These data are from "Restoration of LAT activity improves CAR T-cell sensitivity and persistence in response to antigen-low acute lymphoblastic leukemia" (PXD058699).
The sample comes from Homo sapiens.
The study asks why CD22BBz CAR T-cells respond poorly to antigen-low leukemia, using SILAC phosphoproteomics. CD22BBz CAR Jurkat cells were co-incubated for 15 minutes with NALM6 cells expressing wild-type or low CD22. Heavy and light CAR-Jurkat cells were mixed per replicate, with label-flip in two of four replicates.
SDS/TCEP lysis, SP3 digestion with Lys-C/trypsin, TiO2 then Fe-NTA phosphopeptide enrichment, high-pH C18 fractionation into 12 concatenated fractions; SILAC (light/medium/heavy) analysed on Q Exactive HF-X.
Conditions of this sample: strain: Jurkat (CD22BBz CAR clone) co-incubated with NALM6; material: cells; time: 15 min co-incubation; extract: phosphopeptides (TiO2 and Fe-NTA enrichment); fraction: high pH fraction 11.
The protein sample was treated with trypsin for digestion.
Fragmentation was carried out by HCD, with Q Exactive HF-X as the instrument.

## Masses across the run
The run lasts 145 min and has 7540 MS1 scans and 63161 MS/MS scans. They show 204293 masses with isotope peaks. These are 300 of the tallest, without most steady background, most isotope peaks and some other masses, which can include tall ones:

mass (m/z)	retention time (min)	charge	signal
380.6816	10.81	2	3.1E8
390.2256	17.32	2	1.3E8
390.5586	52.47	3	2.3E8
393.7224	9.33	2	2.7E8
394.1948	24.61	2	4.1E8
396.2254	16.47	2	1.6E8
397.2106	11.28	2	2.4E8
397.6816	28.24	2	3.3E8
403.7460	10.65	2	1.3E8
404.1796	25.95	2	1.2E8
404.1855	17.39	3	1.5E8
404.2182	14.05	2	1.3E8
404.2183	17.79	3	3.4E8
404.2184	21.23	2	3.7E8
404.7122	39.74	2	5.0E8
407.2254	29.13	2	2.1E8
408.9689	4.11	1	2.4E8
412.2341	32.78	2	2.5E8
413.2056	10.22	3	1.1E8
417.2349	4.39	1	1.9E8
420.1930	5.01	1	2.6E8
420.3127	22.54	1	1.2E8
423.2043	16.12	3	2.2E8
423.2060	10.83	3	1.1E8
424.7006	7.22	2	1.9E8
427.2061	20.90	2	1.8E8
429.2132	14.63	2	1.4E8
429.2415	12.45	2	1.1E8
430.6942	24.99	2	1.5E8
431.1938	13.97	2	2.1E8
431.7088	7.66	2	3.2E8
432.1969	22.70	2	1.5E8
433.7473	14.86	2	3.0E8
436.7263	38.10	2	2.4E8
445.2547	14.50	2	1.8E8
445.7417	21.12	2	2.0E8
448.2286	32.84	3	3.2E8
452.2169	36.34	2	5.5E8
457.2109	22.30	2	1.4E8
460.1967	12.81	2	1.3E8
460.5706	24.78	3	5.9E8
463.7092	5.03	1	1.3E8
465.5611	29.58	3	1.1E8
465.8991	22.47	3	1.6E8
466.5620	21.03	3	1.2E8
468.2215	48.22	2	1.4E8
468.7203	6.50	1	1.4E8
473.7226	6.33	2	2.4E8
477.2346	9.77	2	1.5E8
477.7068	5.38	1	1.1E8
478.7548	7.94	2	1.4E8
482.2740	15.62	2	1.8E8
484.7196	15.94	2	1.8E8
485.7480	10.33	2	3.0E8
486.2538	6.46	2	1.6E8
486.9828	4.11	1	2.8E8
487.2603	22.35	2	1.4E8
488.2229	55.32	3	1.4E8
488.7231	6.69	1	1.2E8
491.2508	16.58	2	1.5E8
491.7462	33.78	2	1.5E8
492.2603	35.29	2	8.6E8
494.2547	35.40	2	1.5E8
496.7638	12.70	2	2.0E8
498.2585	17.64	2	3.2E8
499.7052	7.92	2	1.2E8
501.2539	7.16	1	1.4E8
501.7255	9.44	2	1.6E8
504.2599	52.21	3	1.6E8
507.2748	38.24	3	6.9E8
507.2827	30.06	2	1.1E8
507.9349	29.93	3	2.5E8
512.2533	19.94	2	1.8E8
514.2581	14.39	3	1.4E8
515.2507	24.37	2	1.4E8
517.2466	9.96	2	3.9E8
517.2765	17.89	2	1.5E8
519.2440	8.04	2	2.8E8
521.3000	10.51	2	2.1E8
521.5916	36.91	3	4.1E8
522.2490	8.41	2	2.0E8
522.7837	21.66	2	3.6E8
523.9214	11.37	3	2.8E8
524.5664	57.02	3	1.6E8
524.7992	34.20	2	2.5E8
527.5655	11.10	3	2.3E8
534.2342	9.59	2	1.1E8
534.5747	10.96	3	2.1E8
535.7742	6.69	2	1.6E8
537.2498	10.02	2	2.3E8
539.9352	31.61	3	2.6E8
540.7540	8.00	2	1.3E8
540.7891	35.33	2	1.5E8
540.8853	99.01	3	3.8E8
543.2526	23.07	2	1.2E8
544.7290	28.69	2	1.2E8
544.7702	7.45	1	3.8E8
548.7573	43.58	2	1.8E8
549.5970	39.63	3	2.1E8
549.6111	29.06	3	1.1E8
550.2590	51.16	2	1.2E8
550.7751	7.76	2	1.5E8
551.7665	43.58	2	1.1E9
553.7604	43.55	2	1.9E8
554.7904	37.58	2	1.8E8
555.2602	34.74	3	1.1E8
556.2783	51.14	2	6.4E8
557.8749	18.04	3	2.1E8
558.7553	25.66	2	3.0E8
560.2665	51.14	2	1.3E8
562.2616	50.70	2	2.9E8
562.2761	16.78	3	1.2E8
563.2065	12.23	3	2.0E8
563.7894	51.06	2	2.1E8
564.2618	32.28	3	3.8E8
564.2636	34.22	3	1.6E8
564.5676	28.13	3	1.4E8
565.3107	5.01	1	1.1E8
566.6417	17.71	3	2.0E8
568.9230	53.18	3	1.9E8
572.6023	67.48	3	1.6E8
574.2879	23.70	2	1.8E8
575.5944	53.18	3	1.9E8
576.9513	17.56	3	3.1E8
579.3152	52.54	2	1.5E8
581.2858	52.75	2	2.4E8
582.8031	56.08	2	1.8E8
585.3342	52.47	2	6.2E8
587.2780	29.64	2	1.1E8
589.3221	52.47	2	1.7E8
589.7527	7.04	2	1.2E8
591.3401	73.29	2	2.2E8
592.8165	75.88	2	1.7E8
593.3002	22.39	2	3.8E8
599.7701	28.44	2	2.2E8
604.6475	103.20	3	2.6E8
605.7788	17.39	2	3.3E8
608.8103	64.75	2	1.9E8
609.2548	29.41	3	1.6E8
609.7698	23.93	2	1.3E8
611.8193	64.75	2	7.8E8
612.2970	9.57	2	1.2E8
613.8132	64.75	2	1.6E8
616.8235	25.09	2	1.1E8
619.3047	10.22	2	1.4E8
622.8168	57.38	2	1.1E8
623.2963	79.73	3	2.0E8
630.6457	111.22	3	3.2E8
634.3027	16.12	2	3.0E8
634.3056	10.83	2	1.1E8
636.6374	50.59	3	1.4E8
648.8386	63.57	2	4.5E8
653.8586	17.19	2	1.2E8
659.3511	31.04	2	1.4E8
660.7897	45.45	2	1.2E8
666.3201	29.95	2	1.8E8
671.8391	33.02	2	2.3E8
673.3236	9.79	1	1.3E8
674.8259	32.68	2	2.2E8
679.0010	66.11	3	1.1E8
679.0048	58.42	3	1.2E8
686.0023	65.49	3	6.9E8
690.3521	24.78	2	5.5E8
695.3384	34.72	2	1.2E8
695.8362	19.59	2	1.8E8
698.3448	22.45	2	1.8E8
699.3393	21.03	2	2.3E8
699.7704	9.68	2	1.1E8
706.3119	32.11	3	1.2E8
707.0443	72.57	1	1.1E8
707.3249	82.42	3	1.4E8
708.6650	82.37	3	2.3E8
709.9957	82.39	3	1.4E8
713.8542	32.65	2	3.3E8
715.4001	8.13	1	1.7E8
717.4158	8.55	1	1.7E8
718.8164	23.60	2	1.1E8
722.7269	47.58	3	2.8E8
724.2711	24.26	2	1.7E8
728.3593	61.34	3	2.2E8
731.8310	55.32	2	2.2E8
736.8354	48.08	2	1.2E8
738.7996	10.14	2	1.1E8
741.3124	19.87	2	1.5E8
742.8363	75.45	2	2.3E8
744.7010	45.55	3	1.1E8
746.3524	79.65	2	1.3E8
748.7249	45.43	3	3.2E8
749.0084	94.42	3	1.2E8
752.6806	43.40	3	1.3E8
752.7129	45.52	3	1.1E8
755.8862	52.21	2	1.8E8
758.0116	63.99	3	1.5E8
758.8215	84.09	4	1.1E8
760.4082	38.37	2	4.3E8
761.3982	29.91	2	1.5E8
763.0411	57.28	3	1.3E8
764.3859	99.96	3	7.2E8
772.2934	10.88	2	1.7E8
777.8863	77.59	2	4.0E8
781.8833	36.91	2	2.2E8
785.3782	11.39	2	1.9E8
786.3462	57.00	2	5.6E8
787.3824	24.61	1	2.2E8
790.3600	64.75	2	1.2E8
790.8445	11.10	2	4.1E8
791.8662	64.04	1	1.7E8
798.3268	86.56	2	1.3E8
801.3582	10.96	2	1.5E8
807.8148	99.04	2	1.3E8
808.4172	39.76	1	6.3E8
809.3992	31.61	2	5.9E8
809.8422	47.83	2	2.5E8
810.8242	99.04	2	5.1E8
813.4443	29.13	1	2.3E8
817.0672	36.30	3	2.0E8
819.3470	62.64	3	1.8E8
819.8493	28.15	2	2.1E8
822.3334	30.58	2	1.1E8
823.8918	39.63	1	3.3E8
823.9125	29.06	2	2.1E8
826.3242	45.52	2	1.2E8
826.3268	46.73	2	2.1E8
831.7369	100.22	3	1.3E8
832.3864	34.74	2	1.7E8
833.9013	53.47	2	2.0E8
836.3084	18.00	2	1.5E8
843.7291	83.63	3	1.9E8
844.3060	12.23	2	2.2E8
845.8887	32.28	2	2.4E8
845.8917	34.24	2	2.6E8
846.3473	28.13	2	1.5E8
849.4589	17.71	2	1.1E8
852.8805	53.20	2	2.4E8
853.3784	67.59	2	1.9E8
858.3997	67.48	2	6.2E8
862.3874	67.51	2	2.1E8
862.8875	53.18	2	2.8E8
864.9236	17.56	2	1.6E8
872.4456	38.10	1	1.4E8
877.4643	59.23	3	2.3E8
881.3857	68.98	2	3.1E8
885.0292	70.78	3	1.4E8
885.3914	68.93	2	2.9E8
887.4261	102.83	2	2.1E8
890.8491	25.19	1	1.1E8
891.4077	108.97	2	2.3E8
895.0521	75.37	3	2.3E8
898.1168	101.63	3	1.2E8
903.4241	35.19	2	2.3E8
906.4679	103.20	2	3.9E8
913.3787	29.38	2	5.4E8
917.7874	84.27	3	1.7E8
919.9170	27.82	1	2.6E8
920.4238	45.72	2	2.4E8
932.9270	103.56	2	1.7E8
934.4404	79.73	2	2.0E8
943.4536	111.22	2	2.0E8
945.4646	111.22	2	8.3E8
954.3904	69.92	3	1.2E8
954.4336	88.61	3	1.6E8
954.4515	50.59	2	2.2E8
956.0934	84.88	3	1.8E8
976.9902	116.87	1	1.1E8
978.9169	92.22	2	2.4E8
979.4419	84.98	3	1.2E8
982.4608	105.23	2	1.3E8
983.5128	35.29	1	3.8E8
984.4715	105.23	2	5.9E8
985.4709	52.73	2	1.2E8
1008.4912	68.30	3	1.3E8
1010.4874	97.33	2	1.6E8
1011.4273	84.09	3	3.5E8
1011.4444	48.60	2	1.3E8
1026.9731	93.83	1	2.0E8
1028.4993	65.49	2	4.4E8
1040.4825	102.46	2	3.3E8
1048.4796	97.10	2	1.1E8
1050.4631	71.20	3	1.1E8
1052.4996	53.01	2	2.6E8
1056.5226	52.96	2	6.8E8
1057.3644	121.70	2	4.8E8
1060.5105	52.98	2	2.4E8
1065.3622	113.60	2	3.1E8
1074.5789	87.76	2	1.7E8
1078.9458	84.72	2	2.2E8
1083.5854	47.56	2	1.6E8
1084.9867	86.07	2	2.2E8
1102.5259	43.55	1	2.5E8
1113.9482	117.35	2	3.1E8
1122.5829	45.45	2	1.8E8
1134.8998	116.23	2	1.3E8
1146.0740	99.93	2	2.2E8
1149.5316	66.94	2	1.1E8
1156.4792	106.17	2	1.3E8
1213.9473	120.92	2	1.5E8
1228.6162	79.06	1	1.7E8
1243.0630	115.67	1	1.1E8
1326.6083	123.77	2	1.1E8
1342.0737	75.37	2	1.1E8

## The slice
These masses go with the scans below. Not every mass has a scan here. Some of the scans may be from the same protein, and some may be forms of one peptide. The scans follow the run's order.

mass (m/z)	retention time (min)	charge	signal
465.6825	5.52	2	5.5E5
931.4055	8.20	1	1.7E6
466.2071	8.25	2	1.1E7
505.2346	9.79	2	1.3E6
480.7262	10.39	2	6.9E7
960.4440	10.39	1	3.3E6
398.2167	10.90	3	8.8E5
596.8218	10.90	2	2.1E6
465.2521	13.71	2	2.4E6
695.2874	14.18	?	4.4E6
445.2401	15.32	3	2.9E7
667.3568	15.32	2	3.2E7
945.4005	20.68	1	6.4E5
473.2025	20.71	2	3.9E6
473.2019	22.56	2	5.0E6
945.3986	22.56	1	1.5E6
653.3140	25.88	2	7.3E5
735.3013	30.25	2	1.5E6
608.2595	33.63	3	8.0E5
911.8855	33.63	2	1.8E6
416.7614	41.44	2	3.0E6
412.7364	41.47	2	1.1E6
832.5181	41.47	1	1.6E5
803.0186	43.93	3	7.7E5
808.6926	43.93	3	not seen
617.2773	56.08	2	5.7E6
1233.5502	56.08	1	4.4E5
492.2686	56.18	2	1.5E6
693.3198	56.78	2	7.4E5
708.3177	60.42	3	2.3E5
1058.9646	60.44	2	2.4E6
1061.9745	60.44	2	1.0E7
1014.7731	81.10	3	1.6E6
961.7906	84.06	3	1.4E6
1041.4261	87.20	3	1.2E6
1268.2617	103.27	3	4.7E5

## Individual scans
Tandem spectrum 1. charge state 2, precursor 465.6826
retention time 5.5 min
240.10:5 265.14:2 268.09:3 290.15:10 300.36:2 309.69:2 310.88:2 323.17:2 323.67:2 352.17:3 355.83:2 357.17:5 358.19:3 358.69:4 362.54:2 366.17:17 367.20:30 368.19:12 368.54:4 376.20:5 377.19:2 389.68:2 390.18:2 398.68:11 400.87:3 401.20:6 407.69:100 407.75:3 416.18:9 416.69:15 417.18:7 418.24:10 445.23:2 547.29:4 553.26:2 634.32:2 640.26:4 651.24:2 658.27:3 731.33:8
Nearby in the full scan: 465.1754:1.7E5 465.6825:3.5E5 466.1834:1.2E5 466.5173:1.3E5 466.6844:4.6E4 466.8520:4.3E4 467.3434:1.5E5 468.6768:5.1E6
Labelled peaks: 290.15: y2 +DR, 418.24: y3 +K, 547.29: y4 +E, 634.32: y5 +S, 265.14: y4-H2O++, 352.17: y6-H3PO4++, 658.27: b6-H3PO4, 416.69: p-H3PO4++
Peptide call: ES(ph)SEKDR
P(correct): 0.90
Other candidates: ESS(ph)EKDR (0.10)

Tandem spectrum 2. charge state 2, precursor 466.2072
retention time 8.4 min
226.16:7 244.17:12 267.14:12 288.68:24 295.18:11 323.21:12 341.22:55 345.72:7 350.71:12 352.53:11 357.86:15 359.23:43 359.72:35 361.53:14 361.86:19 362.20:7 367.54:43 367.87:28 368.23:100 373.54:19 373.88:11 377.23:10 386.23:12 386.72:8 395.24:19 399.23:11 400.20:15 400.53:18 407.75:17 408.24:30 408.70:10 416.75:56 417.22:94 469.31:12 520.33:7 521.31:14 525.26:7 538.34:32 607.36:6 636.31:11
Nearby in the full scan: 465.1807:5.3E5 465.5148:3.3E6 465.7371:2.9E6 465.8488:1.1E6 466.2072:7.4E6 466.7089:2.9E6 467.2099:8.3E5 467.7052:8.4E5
Labelled peaks: 244.17: y2 +PK, 341.22: y3 +P, 469.31: y4 +K, 636.31: y5 +S(ph), 226.16: y2-H2O, 323.21: y3-H2O, 538.34: y5-H3PO4, 417.22: p-H3PO4++
Peptide call: S(ph)KS(ph)KPPK
P(correct): 0.85

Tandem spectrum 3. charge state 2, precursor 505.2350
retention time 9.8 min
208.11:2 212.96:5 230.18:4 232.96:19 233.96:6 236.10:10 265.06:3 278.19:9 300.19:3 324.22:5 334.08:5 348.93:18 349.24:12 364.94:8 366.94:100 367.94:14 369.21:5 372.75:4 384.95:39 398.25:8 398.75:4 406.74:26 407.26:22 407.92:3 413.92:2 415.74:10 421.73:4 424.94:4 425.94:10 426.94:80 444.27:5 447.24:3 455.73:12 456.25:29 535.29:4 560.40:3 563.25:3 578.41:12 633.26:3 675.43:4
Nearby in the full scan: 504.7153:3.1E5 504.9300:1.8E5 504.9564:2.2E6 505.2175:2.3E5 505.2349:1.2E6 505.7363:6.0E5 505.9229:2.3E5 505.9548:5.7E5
Labelled peaks: 349.24: y3 +PTK(+4), 578.41: y5 +PK(+4), 421.73: y7++ +PS(ph), 265.06: b2 +S(ph)P, 560.40: y5-H2O, 324.22: y6-H3PO4++, 372.75: y7-H3PO4++, 334.08: b3-H3PO4, 563.25: b5-H3PO4, 456.25: p-H3PO4++
Peptide call: S(ph)PS(ph)PK(+4)PTK(+4)
P(correct): 0.75

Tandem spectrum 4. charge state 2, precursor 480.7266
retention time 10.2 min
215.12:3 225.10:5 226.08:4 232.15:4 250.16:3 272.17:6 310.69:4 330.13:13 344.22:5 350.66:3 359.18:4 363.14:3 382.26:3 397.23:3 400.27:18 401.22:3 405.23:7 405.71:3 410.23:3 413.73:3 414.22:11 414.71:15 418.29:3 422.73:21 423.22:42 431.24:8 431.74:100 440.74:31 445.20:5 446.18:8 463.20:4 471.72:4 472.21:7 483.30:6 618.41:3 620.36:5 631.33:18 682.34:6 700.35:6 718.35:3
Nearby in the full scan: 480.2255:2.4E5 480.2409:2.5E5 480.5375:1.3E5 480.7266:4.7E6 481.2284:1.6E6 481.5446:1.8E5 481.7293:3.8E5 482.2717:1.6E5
Labelled peaks: 405.23: y3 +SHR(+6), 631.33: y5 +PE, 330.13: b2 +R(+6)S(ph), 700.35: y6-H3PO4, 232.15: b2-H3PO4, 682.34: b6-H3PO4, 431.74: p-H3PO4++, 471.72: p-H2O++, 472.21: p-NH3++, 225.10: int(SH)
Peptide call: R(+6)S(ph)PESHR(+6)
P(correct): 0.98

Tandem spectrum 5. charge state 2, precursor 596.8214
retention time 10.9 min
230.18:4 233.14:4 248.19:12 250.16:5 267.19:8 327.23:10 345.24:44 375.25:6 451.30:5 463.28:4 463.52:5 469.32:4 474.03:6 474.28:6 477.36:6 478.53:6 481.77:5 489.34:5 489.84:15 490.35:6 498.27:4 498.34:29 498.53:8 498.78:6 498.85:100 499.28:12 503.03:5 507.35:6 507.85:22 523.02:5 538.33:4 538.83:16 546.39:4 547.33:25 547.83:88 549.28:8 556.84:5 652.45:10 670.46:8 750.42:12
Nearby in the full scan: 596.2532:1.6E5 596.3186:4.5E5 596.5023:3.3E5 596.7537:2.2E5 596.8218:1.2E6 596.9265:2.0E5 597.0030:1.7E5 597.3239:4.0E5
Labelled peaks: 248.19: y2 +PK(+4), 345.24: y3 +P, 477.36: y4 +K(+4), 250.16: b2 +SR(+6), 549.28: b4 +S(ph)K(+4), 230.18: y2-H2O, 327.23: y3-H2O, 546.39: y5-H3PO4, 233.14: b2-NH3, 451.30: b4-H3PO4, 750.42: b6-H3PO4, 547.83: p-H3PO4++
Peptide call: SR(+6)S(ph)K(+4)S(ph)K(+4)PPK(+4)
P(correct): 0.95
Other candidates: S(ph)R(+6)SK(+4)S(ph)K(+4)PPK(+4) (0.05)

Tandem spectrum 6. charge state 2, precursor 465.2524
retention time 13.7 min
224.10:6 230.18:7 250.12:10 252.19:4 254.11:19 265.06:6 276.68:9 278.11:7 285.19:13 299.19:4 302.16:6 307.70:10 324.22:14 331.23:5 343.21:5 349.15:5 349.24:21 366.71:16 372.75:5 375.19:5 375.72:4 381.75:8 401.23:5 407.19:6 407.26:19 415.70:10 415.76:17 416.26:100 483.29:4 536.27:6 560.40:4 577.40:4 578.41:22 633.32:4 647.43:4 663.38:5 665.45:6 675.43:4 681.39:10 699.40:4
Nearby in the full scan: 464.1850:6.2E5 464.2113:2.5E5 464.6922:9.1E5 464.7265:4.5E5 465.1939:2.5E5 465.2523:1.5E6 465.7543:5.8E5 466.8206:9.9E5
Labelled peaks: 252.19: y2 +TK(+4), 349.24: y3 +P, 578.41: y5 +PK(+4), 331.23: y3-H2O, 560.40: y5-H2O, 647.43: y6-H3PO4, 324.22: y6-H3PO4++, 372.75: y7-H3PO4++, 254.11: b3-H3PO4, 483.29: b5-H3PO4, 681.39: b7-H3PO4, 416.26: p-H3PO4++, 230.18: int(PK(+4)), 265.06: int(PS(ph))
Peptide call: SPS(ph)PK(+4)PTK(+4)
P(correct): 0.75
Other candidates: S(ph)PSPK(+4)PTK(+4) (0.20)

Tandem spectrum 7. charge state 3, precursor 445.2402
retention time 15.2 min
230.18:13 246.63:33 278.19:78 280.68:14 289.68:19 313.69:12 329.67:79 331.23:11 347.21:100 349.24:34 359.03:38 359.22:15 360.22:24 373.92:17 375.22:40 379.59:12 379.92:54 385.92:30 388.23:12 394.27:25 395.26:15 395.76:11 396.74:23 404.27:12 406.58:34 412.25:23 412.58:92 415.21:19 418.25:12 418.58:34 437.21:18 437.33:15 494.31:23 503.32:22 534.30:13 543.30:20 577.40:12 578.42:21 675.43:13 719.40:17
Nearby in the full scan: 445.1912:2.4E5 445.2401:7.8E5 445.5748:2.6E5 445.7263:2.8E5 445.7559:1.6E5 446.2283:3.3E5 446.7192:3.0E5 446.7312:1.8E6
Labelled peaks: 349.24: y3 +PTK(+4), 578.42: y5 +PK(+4), 246.63: b3++ +R(+6)R(+6)S(ph), 331.23: y3-H2O, 394.27: b3-H3PO4, 329.67: b5-H3PO4++, 543.30: b9-H3PO4++, 412.58: p-H3PO4+++
Peptide call: R(+6)R(+6)S(ph)PS(ph)PK(+4)PTK(+4)
P(correct): 0.65

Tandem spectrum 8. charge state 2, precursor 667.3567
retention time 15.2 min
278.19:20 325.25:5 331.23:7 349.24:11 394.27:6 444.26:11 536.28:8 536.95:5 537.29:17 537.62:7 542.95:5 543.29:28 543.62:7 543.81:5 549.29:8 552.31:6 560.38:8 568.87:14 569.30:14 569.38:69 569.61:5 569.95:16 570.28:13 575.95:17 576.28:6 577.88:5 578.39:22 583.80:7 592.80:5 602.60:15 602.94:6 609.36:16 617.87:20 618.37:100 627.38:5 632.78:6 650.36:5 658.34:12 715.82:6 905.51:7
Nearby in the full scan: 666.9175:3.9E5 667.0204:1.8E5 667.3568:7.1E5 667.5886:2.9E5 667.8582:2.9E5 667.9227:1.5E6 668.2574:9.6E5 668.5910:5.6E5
Labelled peaks: 349.24: y3 +PTK(+4), 325.25: b2 +R(+6)R(+6), 331.23: y3-H2O, 394.27: b3-H3PO4, 658.34: b5-H3PO4, 543.29: b9-H3PO4++, 618.37: p-H3PO4++
Peptide call: R(+6)R(+6)S(ph)PS(ph)PK(+4)PTK(+4)
P(correct): 0.75
Other candidates: R(+6)R(+6)S(ph)PSPK(+4)PT(ph)K(+4) (0.15)

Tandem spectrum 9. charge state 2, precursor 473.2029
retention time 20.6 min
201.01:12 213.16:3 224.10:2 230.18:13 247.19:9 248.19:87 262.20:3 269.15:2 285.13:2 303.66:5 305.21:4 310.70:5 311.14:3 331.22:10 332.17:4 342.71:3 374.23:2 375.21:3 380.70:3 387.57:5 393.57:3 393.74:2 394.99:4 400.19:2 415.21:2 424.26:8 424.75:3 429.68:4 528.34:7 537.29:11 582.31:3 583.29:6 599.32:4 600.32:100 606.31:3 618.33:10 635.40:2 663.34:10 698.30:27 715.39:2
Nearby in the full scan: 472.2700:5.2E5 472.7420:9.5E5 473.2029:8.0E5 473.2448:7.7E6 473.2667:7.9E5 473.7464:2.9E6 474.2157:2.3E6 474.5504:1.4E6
Labelled peaks: 537.29: y4, 269.15: y4++, 429.68: y7++ +PGS(ph), 606.31: y5-H3PO4, 303.66: y5-H3PO4++, 663.34: y6-H3PO4, 332.17: y6-H3PO4++, 380.70: y7-H3PO4++, 224.10: b3-H2O, 311.14: b4-H3PO4
Peptide call: SPGS(ph)PVC(cam)R(+6)
P(correct): 0.90

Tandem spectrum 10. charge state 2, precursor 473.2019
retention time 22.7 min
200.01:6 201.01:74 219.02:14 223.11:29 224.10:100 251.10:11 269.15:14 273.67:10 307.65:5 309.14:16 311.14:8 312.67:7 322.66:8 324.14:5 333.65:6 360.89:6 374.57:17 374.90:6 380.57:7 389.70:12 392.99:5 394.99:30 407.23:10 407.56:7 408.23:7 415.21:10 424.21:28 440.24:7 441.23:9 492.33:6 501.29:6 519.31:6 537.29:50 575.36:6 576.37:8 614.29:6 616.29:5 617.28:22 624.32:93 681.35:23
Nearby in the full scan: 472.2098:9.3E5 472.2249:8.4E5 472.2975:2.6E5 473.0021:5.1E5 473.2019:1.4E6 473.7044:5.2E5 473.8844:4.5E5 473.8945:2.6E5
Labelled peaks: 440.24: y3 +VC(cam)R(+6), 537.29: y4 +P, 269.15: y4++, 624.32: y5 +S, 312.67: y5++, 681.35: y6 +G, 389.70: y7++ +P, 324.14: y2-NH3, 224.10: b3-H3PO4, 311.14: b4-H3PO4, 424.21: p-H3PO4++
Peptide call: S(ph)PGSPVC(cam)R(+6)
P(correct): 0.99

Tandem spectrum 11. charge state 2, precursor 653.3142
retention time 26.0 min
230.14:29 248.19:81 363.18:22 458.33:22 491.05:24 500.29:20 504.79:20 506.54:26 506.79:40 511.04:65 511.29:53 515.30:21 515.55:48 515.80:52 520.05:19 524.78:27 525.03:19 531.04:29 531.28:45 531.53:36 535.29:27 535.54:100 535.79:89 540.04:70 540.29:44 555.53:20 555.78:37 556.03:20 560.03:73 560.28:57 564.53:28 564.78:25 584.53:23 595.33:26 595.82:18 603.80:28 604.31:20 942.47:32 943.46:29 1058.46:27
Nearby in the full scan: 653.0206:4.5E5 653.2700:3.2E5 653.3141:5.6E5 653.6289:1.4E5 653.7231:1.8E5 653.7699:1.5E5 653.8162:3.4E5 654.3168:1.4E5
Labelled peaks: 248.19: y2 +PK(+4), 458.33: y4 +PL, 943.46: y9, 1058.46: y10 +D, 363.18: b3 +DK(+4)D, 230.14: b2-H2O
Peptide call: DK(+4)DS(ph)GSSSPLPK(+4)
P(correct): 0.25
Other candidates: DK(+4)DSGSSS(ph)PLPK(+4) (0.10); DK(+4)DSGS(ph)SSPLPK(+4) (0.05)

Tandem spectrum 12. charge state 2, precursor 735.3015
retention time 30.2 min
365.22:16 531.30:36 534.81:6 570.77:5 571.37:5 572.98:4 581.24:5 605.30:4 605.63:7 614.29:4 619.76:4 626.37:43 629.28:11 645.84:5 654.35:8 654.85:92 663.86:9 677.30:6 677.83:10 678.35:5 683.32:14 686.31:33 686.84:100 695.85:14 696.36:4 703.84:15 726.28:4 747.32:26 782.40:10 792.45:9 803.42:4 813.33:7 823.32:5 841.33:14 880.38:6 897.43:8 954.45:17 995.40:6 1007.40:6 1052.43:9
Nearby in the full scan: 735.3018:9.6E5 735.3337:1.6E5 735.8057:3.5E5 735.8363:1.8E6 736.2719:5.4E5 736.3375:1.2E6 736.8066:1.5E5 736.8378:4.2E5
Labelled peaks: none
Peptide call: not identified

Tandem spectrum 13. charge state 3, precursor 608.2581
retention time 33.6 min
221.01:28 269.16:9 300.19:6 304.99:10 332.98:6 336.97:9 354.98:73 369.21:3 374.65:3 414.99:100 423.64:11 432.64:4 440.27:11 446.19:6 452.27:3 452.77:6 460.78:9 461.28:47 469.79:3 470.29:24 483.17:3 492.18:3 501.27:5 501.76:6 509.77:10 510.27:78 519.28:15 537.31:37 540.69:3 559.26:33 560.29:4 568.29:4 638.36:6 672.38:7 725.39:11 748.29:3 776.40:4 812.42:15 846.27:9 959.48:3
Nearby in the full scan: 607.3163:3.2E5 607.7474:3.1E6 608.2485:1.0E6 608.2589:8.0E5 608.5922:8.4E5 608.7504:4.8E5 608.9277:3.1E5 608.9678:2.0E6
Labelled peaks: 537.31: y5, 269.16: y5++, 638.36: y6 +T, 725.39: y7 +S, 812.42: y8 +S, 959.48: y9 +F, 300.19: b2 +R(+6)H, 432.64: b6++, 369.21: b3-H3PO4, 846.27: b6-H2O, 423.64: b6-H2O++, 540.69: b8-H2O++
Peptide call: R(+6)HS(ph)S(ph)ETFSSTPSATR(+6)
P(correct): 0.85
Other candidates: R(+6)HS(ph)SET(ph)FSSTPSATR(+6) (0.10); R(+6)HSS(ph)ET(ph)FSSTPSATR(+6) (0.05)

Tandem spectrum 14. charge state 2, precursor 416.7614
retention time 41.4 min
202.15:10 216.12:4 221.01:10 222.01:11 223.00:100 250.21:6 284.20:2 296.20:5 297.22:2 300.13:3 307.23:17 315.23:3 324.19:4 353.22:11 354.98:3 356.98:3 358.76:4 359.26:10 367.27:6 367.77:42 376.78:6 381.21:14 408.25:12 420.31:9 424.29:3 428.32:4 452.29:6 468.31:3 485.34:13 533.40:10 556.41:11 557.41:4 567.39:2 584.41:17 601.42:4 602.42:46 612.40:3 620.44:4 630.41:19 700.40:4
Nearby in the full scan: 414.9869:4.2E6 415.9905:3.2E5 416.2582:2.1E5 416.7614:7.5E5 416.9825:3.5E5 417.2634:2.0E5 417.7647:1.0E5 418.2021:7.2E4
Labelled peaks: 250.21: y2 +VK(+4), 307.23: y3 +G, 420.31: y4 +L, 533.40: y5 +L, 700.40: y6 +S(ph), 300.13: b2 +K(+4)S(ph), 602.42: y6-H3PO4, 202.15: b2-H3PO4, 315.23: b3-H3PO4, 428.32: b4-H3PO4, 485.34: b5-H3PO4, 584.41: b6-H3PO4, 367.77: p-H3PO4++, 408.25: p-NH3++, 284.20: int(LLG)
Peptide call: K(+4)S(ph)LLGVK(+4)
P(correct): 0.99

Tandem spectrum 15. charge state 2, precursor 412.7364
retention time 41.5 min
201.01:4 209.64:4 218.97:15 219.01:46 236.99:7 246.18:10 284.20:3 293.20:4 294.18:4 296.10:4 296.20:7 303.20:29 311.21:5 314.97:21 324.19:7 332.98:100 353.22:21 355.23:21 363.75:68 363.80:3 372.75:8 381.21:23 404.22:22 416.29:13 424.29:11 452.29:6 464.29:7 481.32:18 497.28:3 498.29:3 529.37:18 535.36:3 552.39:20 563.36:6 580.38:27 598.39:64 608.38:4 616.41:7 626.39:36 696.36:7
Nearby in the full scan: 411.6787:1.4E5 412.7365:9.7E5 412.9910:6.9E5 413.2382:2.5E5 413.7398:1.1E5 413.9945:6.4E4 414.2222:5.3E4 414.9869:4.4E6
Labelled peaks: 246.18: y2 +VK, 303.20: y3 +G, 416.29: y4 +L, 529.37: y5 +L, 696.36: y6 +S(ph), 296.10: b2 +KS(ph), 598.39: y6-H3PO4, 311.21: b3-H3PO4, 424.29: b4-H3PO4, 481.32: b5-H3PO4, 580.38: b6-H3PO4, 363.75: p-H3PO4++, 404.22: p-NH3++, 284.20: int(LLG)
Peptide call: KS(ph)LLGVK
P(correct): 0.99

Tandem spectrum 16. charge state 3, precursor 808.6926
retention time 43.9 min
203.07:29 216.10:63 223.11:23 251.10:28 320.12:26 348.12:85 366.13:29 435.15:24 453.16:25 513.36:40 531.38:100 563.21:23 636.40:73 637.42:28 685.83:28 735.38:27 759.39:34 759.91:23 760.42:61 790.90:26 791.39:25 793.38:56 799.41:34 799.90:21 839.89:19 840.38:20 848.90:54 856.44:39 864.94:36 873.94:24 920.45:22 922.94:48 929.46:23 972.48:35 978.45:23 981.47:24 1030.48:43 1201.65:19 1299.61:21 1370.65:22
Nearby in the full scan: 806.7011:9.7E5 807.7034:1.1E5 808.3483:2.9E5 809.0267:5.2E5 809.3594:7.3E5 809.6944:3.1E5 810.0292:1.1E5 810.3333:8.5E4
Labelled peaks: 513.36: y4, 1201.65: y12, 203.07: b2 +DS, 366.13: b3 +Y, 453.16: b4 +S, 735.38: y15-H3PO4++, 799.41: y16-H3PO4++, 839.89: y16-NH3++, 348.12: b3-H2O, 435.15: b4-H2O, 563.21: b5-H2O
Peptide call: DSYSQM(ox)QS(ph)QAGGNNTGSTPLRK at M+1
P(correct): 0.35
Other candidates: DSYSQM(ox)QSQAGGNNTGST(ph)PLRK at M+1 (0.30); DSYSQM(ox)QSQAGGNNTGS(ph)TPLRK at M+1 (0.15); DSYSQM(ox)QSQAGGNNT(ph)GSTPLRK at M+1 (0.10)

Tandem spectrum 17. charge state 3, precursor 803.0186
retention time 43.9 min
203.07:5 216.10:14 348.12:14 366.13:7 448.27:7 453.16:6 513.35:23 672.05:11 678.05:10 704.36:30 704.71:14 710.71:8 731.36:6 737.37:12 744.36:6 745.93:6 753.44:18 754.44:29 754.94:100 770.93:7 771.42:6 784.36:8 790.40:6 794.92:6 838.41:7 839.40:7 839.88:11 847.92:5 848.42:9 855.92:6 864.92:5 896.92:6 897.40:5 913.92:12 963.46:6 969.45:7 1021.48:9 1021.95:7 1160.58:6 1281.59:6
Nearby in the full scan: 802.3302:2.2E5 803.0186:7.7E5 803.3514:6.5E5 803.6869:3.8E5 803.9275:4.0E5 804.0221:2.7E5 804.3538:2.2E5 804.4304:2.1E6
Labelled peaks: 513.35: y4, 838.41: y7 +GST(ph), 1281.59: y12, 784.36: y15++ +SQA, 913.92: y17++ +MQ, 1021.48: y19++ +SQ, 203.07: b2 +DS, 366.13: b3 +Y, 453.16: b4 +S, 839.40: y16-H2O++, 839.88: y16-NH3++, 864.92: y17-H3PO4++, 969.45: y18-NH3++, 348.12: b3-H2O
Peptide call: DSYSQMQSQAGGNNTGST(ph)PLRK
P(correct): 0.60
Other candidates: DSYSQMQSQAGGNNTGS(ph)TPLRK (0.25)

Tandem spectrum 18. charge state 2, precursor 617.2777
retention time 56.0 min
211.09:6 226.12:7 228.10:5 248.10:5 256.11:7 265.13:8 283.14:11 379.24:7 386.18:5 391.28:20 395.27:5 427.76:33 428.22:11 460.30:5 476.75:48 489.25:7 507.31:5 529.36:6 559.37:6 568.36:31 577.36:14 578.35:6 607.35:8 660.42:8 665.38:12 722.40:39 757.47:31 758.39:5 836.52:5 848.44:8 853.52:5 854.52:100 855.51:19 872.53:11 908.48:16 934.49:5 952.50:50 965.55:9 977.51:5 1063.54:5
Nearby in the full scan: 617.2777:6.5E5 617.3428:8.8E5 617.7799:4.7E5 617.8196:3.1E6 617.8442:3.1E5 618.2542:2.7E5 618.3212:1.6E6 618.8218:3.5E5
Labelled peaks: 507.31: y4, 578.35: y5 +A, 665.38: y6 +S, 722.40: y7 +G, 908.48: y8 +W, 977.51: y9-H3PO4, 489.25: y9-H3PO4++, 228.10: b3-H3PO4
Peptide call: SAS(ph)WGSADQLK(+4)
P(correct): 0.85
Other candidates: S(ph)ASWGSADQLK(+4) (0.15)

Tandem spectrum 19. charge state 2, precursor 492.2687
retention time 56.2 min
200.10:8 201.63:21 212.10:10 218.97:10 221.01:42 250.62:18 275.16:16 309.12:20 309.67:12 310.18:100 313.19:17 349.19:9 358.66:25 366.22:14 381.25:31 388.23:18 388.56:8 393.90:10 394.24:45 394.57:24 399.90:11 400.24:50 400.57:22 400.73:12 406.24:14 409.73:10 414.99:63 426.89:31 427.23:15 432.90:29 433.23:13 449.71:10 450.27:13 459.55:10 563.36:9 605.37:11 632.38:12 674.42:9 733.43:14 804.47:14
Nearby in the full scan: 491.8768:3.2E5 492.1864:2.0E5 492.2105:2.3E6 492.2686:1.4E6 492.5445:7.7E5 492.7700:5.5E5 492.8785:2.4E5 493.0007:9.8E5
Labelled peaks: 388.23: y3 +VNR, 313.19: b3 +IQA, 366.22: b4-H2O
Peptide call: IQAADPVNR
P(correct): 0.90

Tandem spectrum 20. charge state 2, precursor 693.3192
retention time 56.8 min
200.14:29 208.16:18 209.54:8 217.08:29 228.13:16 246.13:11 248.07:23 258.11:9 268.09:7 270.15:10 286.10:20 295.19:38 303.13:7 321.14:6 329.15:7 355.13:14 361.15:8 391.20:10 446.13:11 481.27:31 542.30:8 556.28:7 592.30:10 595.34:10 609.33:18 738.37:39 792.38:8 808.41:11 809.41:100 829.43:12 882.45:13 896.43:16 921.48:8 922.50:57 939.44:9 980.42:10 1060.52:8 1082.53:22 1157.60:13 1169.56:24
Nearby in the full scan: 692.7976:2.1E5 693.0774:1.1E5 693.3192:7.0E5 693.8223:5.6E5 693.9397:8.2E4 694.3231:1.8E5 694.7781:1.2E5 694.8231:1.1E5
Labelled peaks: 208.16: y2 +GK(+4), 295.19: y3 +S, 481.27: y4 +W, 609.33: y5 +Q, 738.37: y6 +E, 809.41: y7 +A, 922.50: y8 +L, 1082.53: y9 +C(cam), 1169.56: y10 +S, 217.08: b2 +DT, 592.30: y5-NH3, 792.38: y7-NH3, 286.10: b3-H2O, 446.13: b4-H2O, 248.07: int(SC(cam)), 258.11: int(EQ), 329.15: int(AEQ), 361.15: int(SC(cam)L)
Peptide call: DTSC(cam)LAEQWSGK(+4)
P(correct): 0.99

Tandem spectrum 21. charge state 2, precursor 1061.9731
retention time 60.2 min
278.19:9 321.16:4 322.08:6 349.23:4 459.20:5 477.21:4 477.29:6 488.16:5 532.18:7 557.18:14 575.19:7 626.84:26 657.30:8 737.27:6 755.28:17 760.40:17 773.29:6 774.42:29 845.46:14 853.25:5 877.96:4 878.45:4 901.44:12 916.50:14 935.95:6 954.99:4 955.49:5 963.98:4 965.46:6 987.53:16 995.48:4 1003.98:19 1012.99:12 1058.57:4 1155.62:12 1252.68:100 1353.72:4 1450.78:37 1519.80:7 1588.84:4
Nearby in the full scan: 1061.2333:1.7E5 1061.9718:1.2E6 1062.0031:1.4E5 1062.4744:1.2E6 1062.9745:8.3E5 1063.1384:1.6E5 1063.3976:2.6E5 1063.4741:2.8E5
Labelled peaks: 278.19: y2 +PR(+6), 349.23: y3 +A, 477.29: y4 +Q, 774.42: y7 +PAE, 845.46: y8 +A, 916.50: y9 +A, 987.53: y10 +A, 1058.57: y11 +A, 1155.62: y12 +P, 1252.68: y13 +P, 626.84: y13++, 1353.72: y14 +T, 1450.78: y15 +P, 901.44: y18++ +PSS(ph), 322.08: b3 +GPS(ph), 1519.80: y16-H3PO4, 760.40: y16-H3PO4++, 935.95: y19-H3PO4++, 321.16: b4-H3PO4, 488.16: b5-H2O, 575.19: b6-H3PO4, 773.29: b8-H3PO4, 853.25: b8-H2O, 1012.99: p-H3PO4++
Peptide call: GPS(ph)PSS(ph)PTPPAAAAPAEQAPR(+6)
P(correct): 0.95

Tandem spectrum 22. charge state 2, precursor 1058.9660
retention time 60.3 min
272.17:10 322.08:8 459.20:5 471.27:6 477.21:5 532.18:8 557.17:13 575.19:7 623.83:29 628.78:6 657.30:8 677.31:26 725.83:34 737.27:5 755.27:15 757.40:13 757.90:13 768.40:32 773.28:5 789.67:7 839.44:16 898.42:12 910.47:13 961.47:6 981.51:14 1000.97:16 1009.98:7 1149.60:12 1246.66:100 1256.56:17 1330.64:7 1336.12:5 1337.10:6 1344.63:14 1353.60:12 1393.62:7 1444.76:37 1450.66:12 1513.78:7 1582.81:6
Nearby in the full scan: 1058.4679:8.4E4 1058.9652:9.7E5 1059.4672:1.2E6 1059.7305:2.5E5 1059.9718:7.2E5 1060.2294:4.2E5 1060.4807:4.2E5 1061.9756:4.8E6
Relative to scan 21, the neutral mass is about 6.01 Da lighter. Recurring here: scan 21's b3. Shifted by that mass: that scan's y2 to 272.17, y4 to 471.27, y7 to 768.40, y8 to 839.44, y9 to 910.47.
Labelled peaks: 272.17: y2 +PR, 471.27: y4 +QA, 768.40: y7 +PAE, 839.44: y8 +A, 910.47: y9 +A, 981.51: y10 +A, 1149.60: y12 +PA, 1246.66: y13 +P, 623.83: y13++, 1444.76: y15 +PT, 898.42: y18++ +PSS(ph), 322.08: b3 +GPS(ph), 1513.78: y16-H3PO4, 575.19: b6-H3PO4, 773.28: b8-H3PO4, 1009.98: p-H3PO4++
Peptide call: GPS(ph)PSS(ph)PTPPAAAAPAEQAPR
P(correct): 0.98

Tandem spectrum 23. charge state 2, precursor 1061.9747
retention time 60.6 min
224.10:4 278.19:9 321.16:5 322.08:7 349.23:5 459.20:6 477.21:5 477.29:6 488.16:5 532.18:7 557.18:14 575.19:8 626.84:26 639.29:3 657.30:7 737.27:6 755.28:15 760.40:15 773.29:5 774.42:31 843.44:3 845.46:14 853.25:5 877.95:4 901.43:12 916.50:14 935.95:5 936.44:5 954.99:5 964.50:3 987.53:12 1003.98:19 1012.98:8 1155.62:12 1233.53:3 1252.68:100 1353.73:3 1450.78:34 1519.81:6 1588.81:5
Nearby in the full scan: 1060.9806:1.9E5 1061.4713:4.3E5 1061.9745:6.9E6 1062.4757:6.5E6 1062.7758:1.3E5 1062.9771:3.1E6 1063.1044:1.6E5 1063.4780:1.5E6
The same precursor as scan 21 and at about the same time. The peaks in common include scan 21's y9, y10, y12, y13, y13++, y14, y15 and y18++.
Labelled peaks: 278.19: y2 +PR(+6), 349.23: y3 +A, 477.29: y4 +Q, 774.42: y7 +PAE, 845.46: y8 +A, 916.50: y9 +A, 987.53: y10 +A, 1155.62: y12 +PA, 1252.68: y13 +P, 626.84: y13++, 1353.73: y14 +T, 1450.78: y15 +P, 901.43: y18++ +PSS(ph), 322.08: b3 +GPS(ph), 1519.81: y16-H3PO4, 760.40: y16-H3PO4++, 935.95: y19-H3PO4++, 224.10: b3-H3PO4, 321.16: b4-H3PO4, 488.16: b5-H2O, 575.19: b6-H3PO4, 773.29: b8-H3PO4, 853.25: b8-H2O, 1012.98: p-H3PO4++
Peptide call: GPS(ph)PSS(ph)PTPPAAAAPAEQAPR(+6)
P(correct): 0.95
Other candidates: GPS(ph)PS(ph)SPTPPAAAAPAEQAPR(+6) (0.05)

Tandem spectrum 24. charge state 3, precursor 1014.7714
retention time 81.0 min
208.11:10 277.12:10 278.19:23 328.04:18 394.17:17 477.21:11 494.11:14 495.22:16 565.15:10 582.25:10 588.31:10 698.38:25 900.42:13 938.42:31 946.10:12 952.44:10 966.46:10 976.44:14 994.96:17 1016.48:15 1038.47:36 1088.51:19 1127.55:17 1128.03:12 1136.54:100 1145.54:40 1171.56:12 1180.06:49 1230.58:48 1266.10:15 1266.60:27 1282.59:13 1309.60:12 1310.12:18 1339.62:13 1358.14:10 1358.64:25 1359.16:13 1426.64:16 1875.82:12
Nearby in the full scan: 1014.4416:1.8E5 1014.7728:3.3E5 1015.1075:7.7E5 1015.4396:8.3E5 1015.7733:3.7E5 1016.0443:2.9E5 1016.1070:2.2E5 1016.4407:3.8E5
Labelled peaks: 278.19: y2 +PR(+6), 698.38: y5 +C(cam)LF, 900.42: y7 +SD, 1088.51: y9 +ST, 1145.54: y10 +G, 1282.59: y11 +H, 1339.62: y12 +G, 1426.64: y13 +S, 1875.82: y18, 938.42: y18++, 994.96: y19++ +L, 1038.47: y20++ +S, 1136.54: y22++ +PV, 1180.06: y23++ +S, 1230.58: y24++ +T, 1266.10: y25++ +A, 1309.60: y26++ +S, 1358.14: y27++ +P, 328.04: b2 +C(cam)S(ph), 1128.03: y22-NH3++, 494.11: b4-H2O, 565.15: b5-H2O, 1266.60: y25++ M+1, 1358.64: y27++ M+1
Peptide call: C(cam)S(ph)PSATSPVSLSSSSTSGHGSTSDC(cam)LFPR(+6)
P(correct): 0.99

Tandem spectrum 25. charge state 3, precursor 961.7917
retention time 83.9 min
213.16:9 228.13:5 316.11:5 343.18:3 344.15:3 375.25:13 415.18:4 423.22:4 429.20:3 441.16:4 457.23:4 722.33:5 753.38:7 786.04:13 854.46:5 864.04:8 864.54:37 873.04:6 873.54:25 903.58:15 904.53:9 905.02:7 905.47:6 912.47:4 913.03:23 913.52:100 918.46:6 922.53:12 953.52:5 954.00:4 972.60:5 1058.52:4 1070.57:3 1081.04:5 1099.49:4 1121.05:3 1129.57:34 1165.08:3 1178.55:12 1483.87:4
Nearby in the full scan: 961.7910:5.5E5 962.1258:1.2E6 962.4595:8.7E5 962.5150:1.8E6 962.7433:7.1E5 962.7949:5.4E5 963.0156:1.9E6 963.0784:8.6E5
Labelled peaks: 375.25: y3 +PPR(+6), 918.46: y8, 1178.55: y21++, 213.16: b2 +IV, 457.23: b4 +ED, 1058.52: y10-H3PO4, 1081.04: y20-H3PO4++, 1129.57: y21-H3PO4++, 1165.08: y22-H3PO4++, 316.11: int(EDA), 344.15: int(VED), 415.18: int(VEDA), 423.22: int(PPID)
Peptide call: IVEDAPPIDLQAEAQHAS(ph)GEVEEPPR(+6)
P(correct): 0.90

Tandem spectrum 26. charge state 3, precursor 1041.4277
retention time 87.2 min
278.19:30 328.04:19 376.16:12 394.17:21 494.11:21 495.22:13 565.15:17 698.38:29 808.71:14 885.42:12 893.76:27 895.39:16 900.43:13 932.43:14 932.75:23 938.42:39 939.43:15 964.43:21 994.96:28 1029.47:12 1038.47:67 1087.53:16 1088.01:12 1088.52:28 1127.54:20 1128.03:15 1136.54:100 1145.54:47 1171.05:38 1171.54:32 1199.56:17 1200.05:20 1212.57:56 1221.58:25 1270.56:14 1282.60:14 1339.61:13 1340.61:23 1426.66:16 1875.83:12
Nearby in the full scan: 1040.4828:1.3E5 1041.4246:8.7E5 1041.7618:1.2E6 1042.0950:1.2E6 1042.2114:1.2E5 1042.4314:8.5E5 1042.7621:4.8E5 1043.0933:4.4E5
Against scan 24, the neutral mass is about 79.97 Da heavier. The peaks in common include scan 24's y11, y12, y13, y18, y18++, y19++, y20++ and y22++. Shifted by that mass, divided by the ion's charge: scan 24's y24++ to 1270.56.
Labelled peaks: 278.19: y2 +PR(+6), 698.38: y5 +C(cam)LF, 900.43: y7 +SD, 1088.52: y9 +ST, 1145.54: y10 +G, 1282.60: y11 +H, 1339.61: y12 +G, 1426.66: y13 +S, 1875.83: y18, 938.42: y18++, 994.96: y19++ +L, 1038.47: y20++ +S, 1088.01: y21++ +V, 1136.54: y22++ +P, 1270.56: y24++ +TS(ph), 328.04: b2 +C(cam)S(ph), 1127.54: y10-H2O, 1029.47: y20-H2O++, 1128.03: y22-NH3++, 1171.05: y23-H3PO4++, 1221.58: y24-H3PO4++, 494.11: b4-H2O, 565.15: b5-H2O
Peptide call: C(cam)S(ph)PSATS(ph)PVSLSSSSTSGHGSTSDC(cam)LFPR(+6)
P(correct): 0.95

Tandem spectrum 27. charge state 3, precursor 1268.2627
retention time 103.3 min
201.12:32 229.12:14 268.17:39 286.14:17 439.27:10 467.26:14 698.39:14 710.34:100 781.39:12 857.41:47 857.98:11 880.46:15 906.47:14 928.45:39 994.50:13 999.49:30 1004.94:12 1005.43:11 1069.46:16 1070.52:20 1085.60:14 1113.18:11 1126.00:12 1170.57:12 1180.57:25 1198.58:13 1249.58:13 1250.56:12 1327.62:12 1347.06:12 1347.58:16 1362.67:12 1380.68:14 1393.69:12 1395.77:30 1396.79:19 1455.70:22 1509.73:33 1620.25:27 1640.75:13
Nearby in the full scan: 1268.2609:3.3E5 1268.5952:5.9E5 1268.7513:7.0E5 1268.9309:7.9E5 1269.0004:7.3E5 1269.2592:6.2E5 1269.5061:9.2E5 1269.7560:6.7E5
Labelled peaks: 1085.60: y10, 1395.77: y14, 698.39: y14++, 1180.57: y22++, 1620.25: y30++, 467.26: b6, 439.27: a6
Peptide call: AGLGPAPGTES(ph)PQAEFWTDGQTEPAAAGLGVETERPK
P(correct): 0.50

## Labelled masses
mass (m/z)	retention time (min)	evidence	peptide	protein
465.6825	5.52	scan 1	ES(ph)SEKDR (site uncertain)	RNPS1
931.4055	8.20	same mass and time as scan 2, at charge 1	S(ph)KS(ph)KPPK	RNPS1
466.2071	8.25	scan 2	S(ph)KS(ph)KPPK	RNPS1
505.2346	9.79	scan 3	S(ph)PS(ph)PK(+4)PTK(+4) (uncertain)	RNPS1, if the peptide is right
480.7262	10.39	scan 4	R(+6)S(ph)PESHR(+6)	GLCCI1
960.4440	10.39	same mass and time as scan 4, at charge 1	R(+6)S(ph)PESHR(+6)	GLCCI1
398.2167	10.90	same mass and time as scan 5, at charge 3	SR(+6)S(ph)K(+4)S(ph)K(+4)PPK(+4) (site uncertain)	RNPS1
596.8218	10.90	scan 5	SR(+6)S(ph)K(+4)S(ph)K(+4)PPK(+4) (site uncertain)	RNPS1
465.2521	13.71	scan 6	SPS(ph)PK(+4)PTK(+4) (site uncertain)	RNPS1
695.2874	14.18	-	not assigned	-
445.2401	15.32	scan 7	R(+6)R(+6)S(ph)PS(ph)PK(+4)PTK(+4) (uncertain)	RNPS1, if the peptide is right
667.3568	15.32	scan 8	R(+6)R(+6)S(ph)PS(ph)PK(+4)PTK(+4) (site uncertain)	RNPS1
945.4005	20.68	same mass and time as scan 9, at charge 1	SPGS(ph)PVC(cam)R(+6)	GLCCI1
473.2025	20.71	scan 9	SPGS(ph)PVC(cam)R(+6)	GLCCI1
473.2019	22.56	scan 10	S(ph)PGSPVC(cam)R(+6)	GLCCI1
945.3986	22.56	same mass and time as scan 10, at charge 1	S(ph)PGSPVC(cam)R(+6)	GLCCI1
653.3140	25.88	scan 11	DK(+4)DS(ph)GSSSPLPK(+4) (only a guess)	GLCCI1, if the peptide is right
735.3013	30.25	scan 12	not assigned	-
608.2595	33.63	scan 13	R(+6)HS(ph)S(ph)ETFSSTPSATR(+6) (site uncertain)	IRS1
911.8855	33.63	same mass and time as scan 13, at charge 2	R(+6)HS(ph)S(ph)ETFSSTPSATR(+6) (site uncertain)	IRS1
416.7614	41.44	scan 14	K(+4)S(ph)LLGVK(+4)	RNPS1
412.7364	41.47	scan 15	KS(ph)LLGVK	RNPS1
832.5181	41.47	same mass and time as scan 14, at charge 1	K(+4)S(ph)LLGVK(+4)	RNPS1
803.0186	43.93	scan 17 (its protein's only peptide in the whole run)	DSYSQMQSQAGGNNTGST(ph)PLRK (site uncertain)	ATP9B (rests on one peptide)
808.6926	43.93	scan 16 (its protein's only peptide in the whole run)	DSYSQM(ox)QS(ph)QAGGNNTGSTPLRK at M+1 (site uncertain)	ATP9B (rests on one peptide)
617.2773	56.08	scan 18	SAS(ph)WGSADQLK(+4) (site uncertain)	GLCCI1
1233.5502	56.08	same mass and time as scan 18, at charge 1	SAS(ph)WGSADQLK(+4) (site uncertain)	GLCCI1
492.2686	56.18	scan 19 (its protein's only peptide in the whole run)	IQAADPVNR	NRK (rests on one peptide)
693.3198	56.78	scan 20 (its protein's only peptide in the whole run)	DTSC(cam)LAEQWSGK(+4)	CNPY3 (rests on one peptide)
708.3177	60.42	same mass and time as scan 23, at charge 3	GPS(ph)PSS(ph)PTPPAAAAPAEQAPR(+6) (site uncertain)	GLCCI1
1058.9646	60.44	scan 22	GPS(ph)PSS(ph)PTPPAAAAPAEQAPR	GLCCI1
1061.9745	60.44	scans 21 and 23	GPS(ph)PSS(ph)PTPPAAAAPAEQAPR(+6)	GLCCI1
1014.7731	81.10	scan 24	C(cam)S(ph)PSATSPVSLSSSSTSGHGSTSDC(cam)LFPR(+6)	IRS1
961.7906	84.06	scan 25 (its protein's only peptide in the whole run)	IVEDAPPIDLQAEAQHAS(ph)GEVEEPPR(+6)	POLR2B (rests on one peptide)
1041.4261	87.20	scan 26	C(cam)S(ph)PSATS(ph)PVSLSSSSTSGHGSTSDC(cam)LFPR(+6)	IRS1
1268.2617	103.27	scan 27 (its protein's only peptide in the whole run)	AGLGPAPGTES(ph)PQAEFWTDGQTEPAAAGLGVETERPK (uncertain)	ITPKC, if the peptide is right (rests on one peptide)

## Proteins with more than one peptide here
- Scans 1, 2, 5, 6, 8, 14 and 15: 6 peptides of RNA-binding protein with serine-rich domain 1 (RNPS1, Q15287). These scans cover residues 9-15, 51-57, 137-145 and 153-162 of its 305 residues. Scans 3 and 7 may belong here too.
- Scans 4, 9, 10, 18, 21, 22 and 23: 4 peptides of Glucocorticoid-induced transcript 1 protein (GLCCI1, Q86VQ1). These scans cover residues 103-123, 130-136, 145-152 and 221-231 of its 547 residues. Scan 11 may belong here too.
- Scans 13, 24 and 26: 2 peptides of Insulin receptor substrate 1 (IRS1, P35568). These scans cover residues 382-410 and 1098-1112 of its 1242 residues.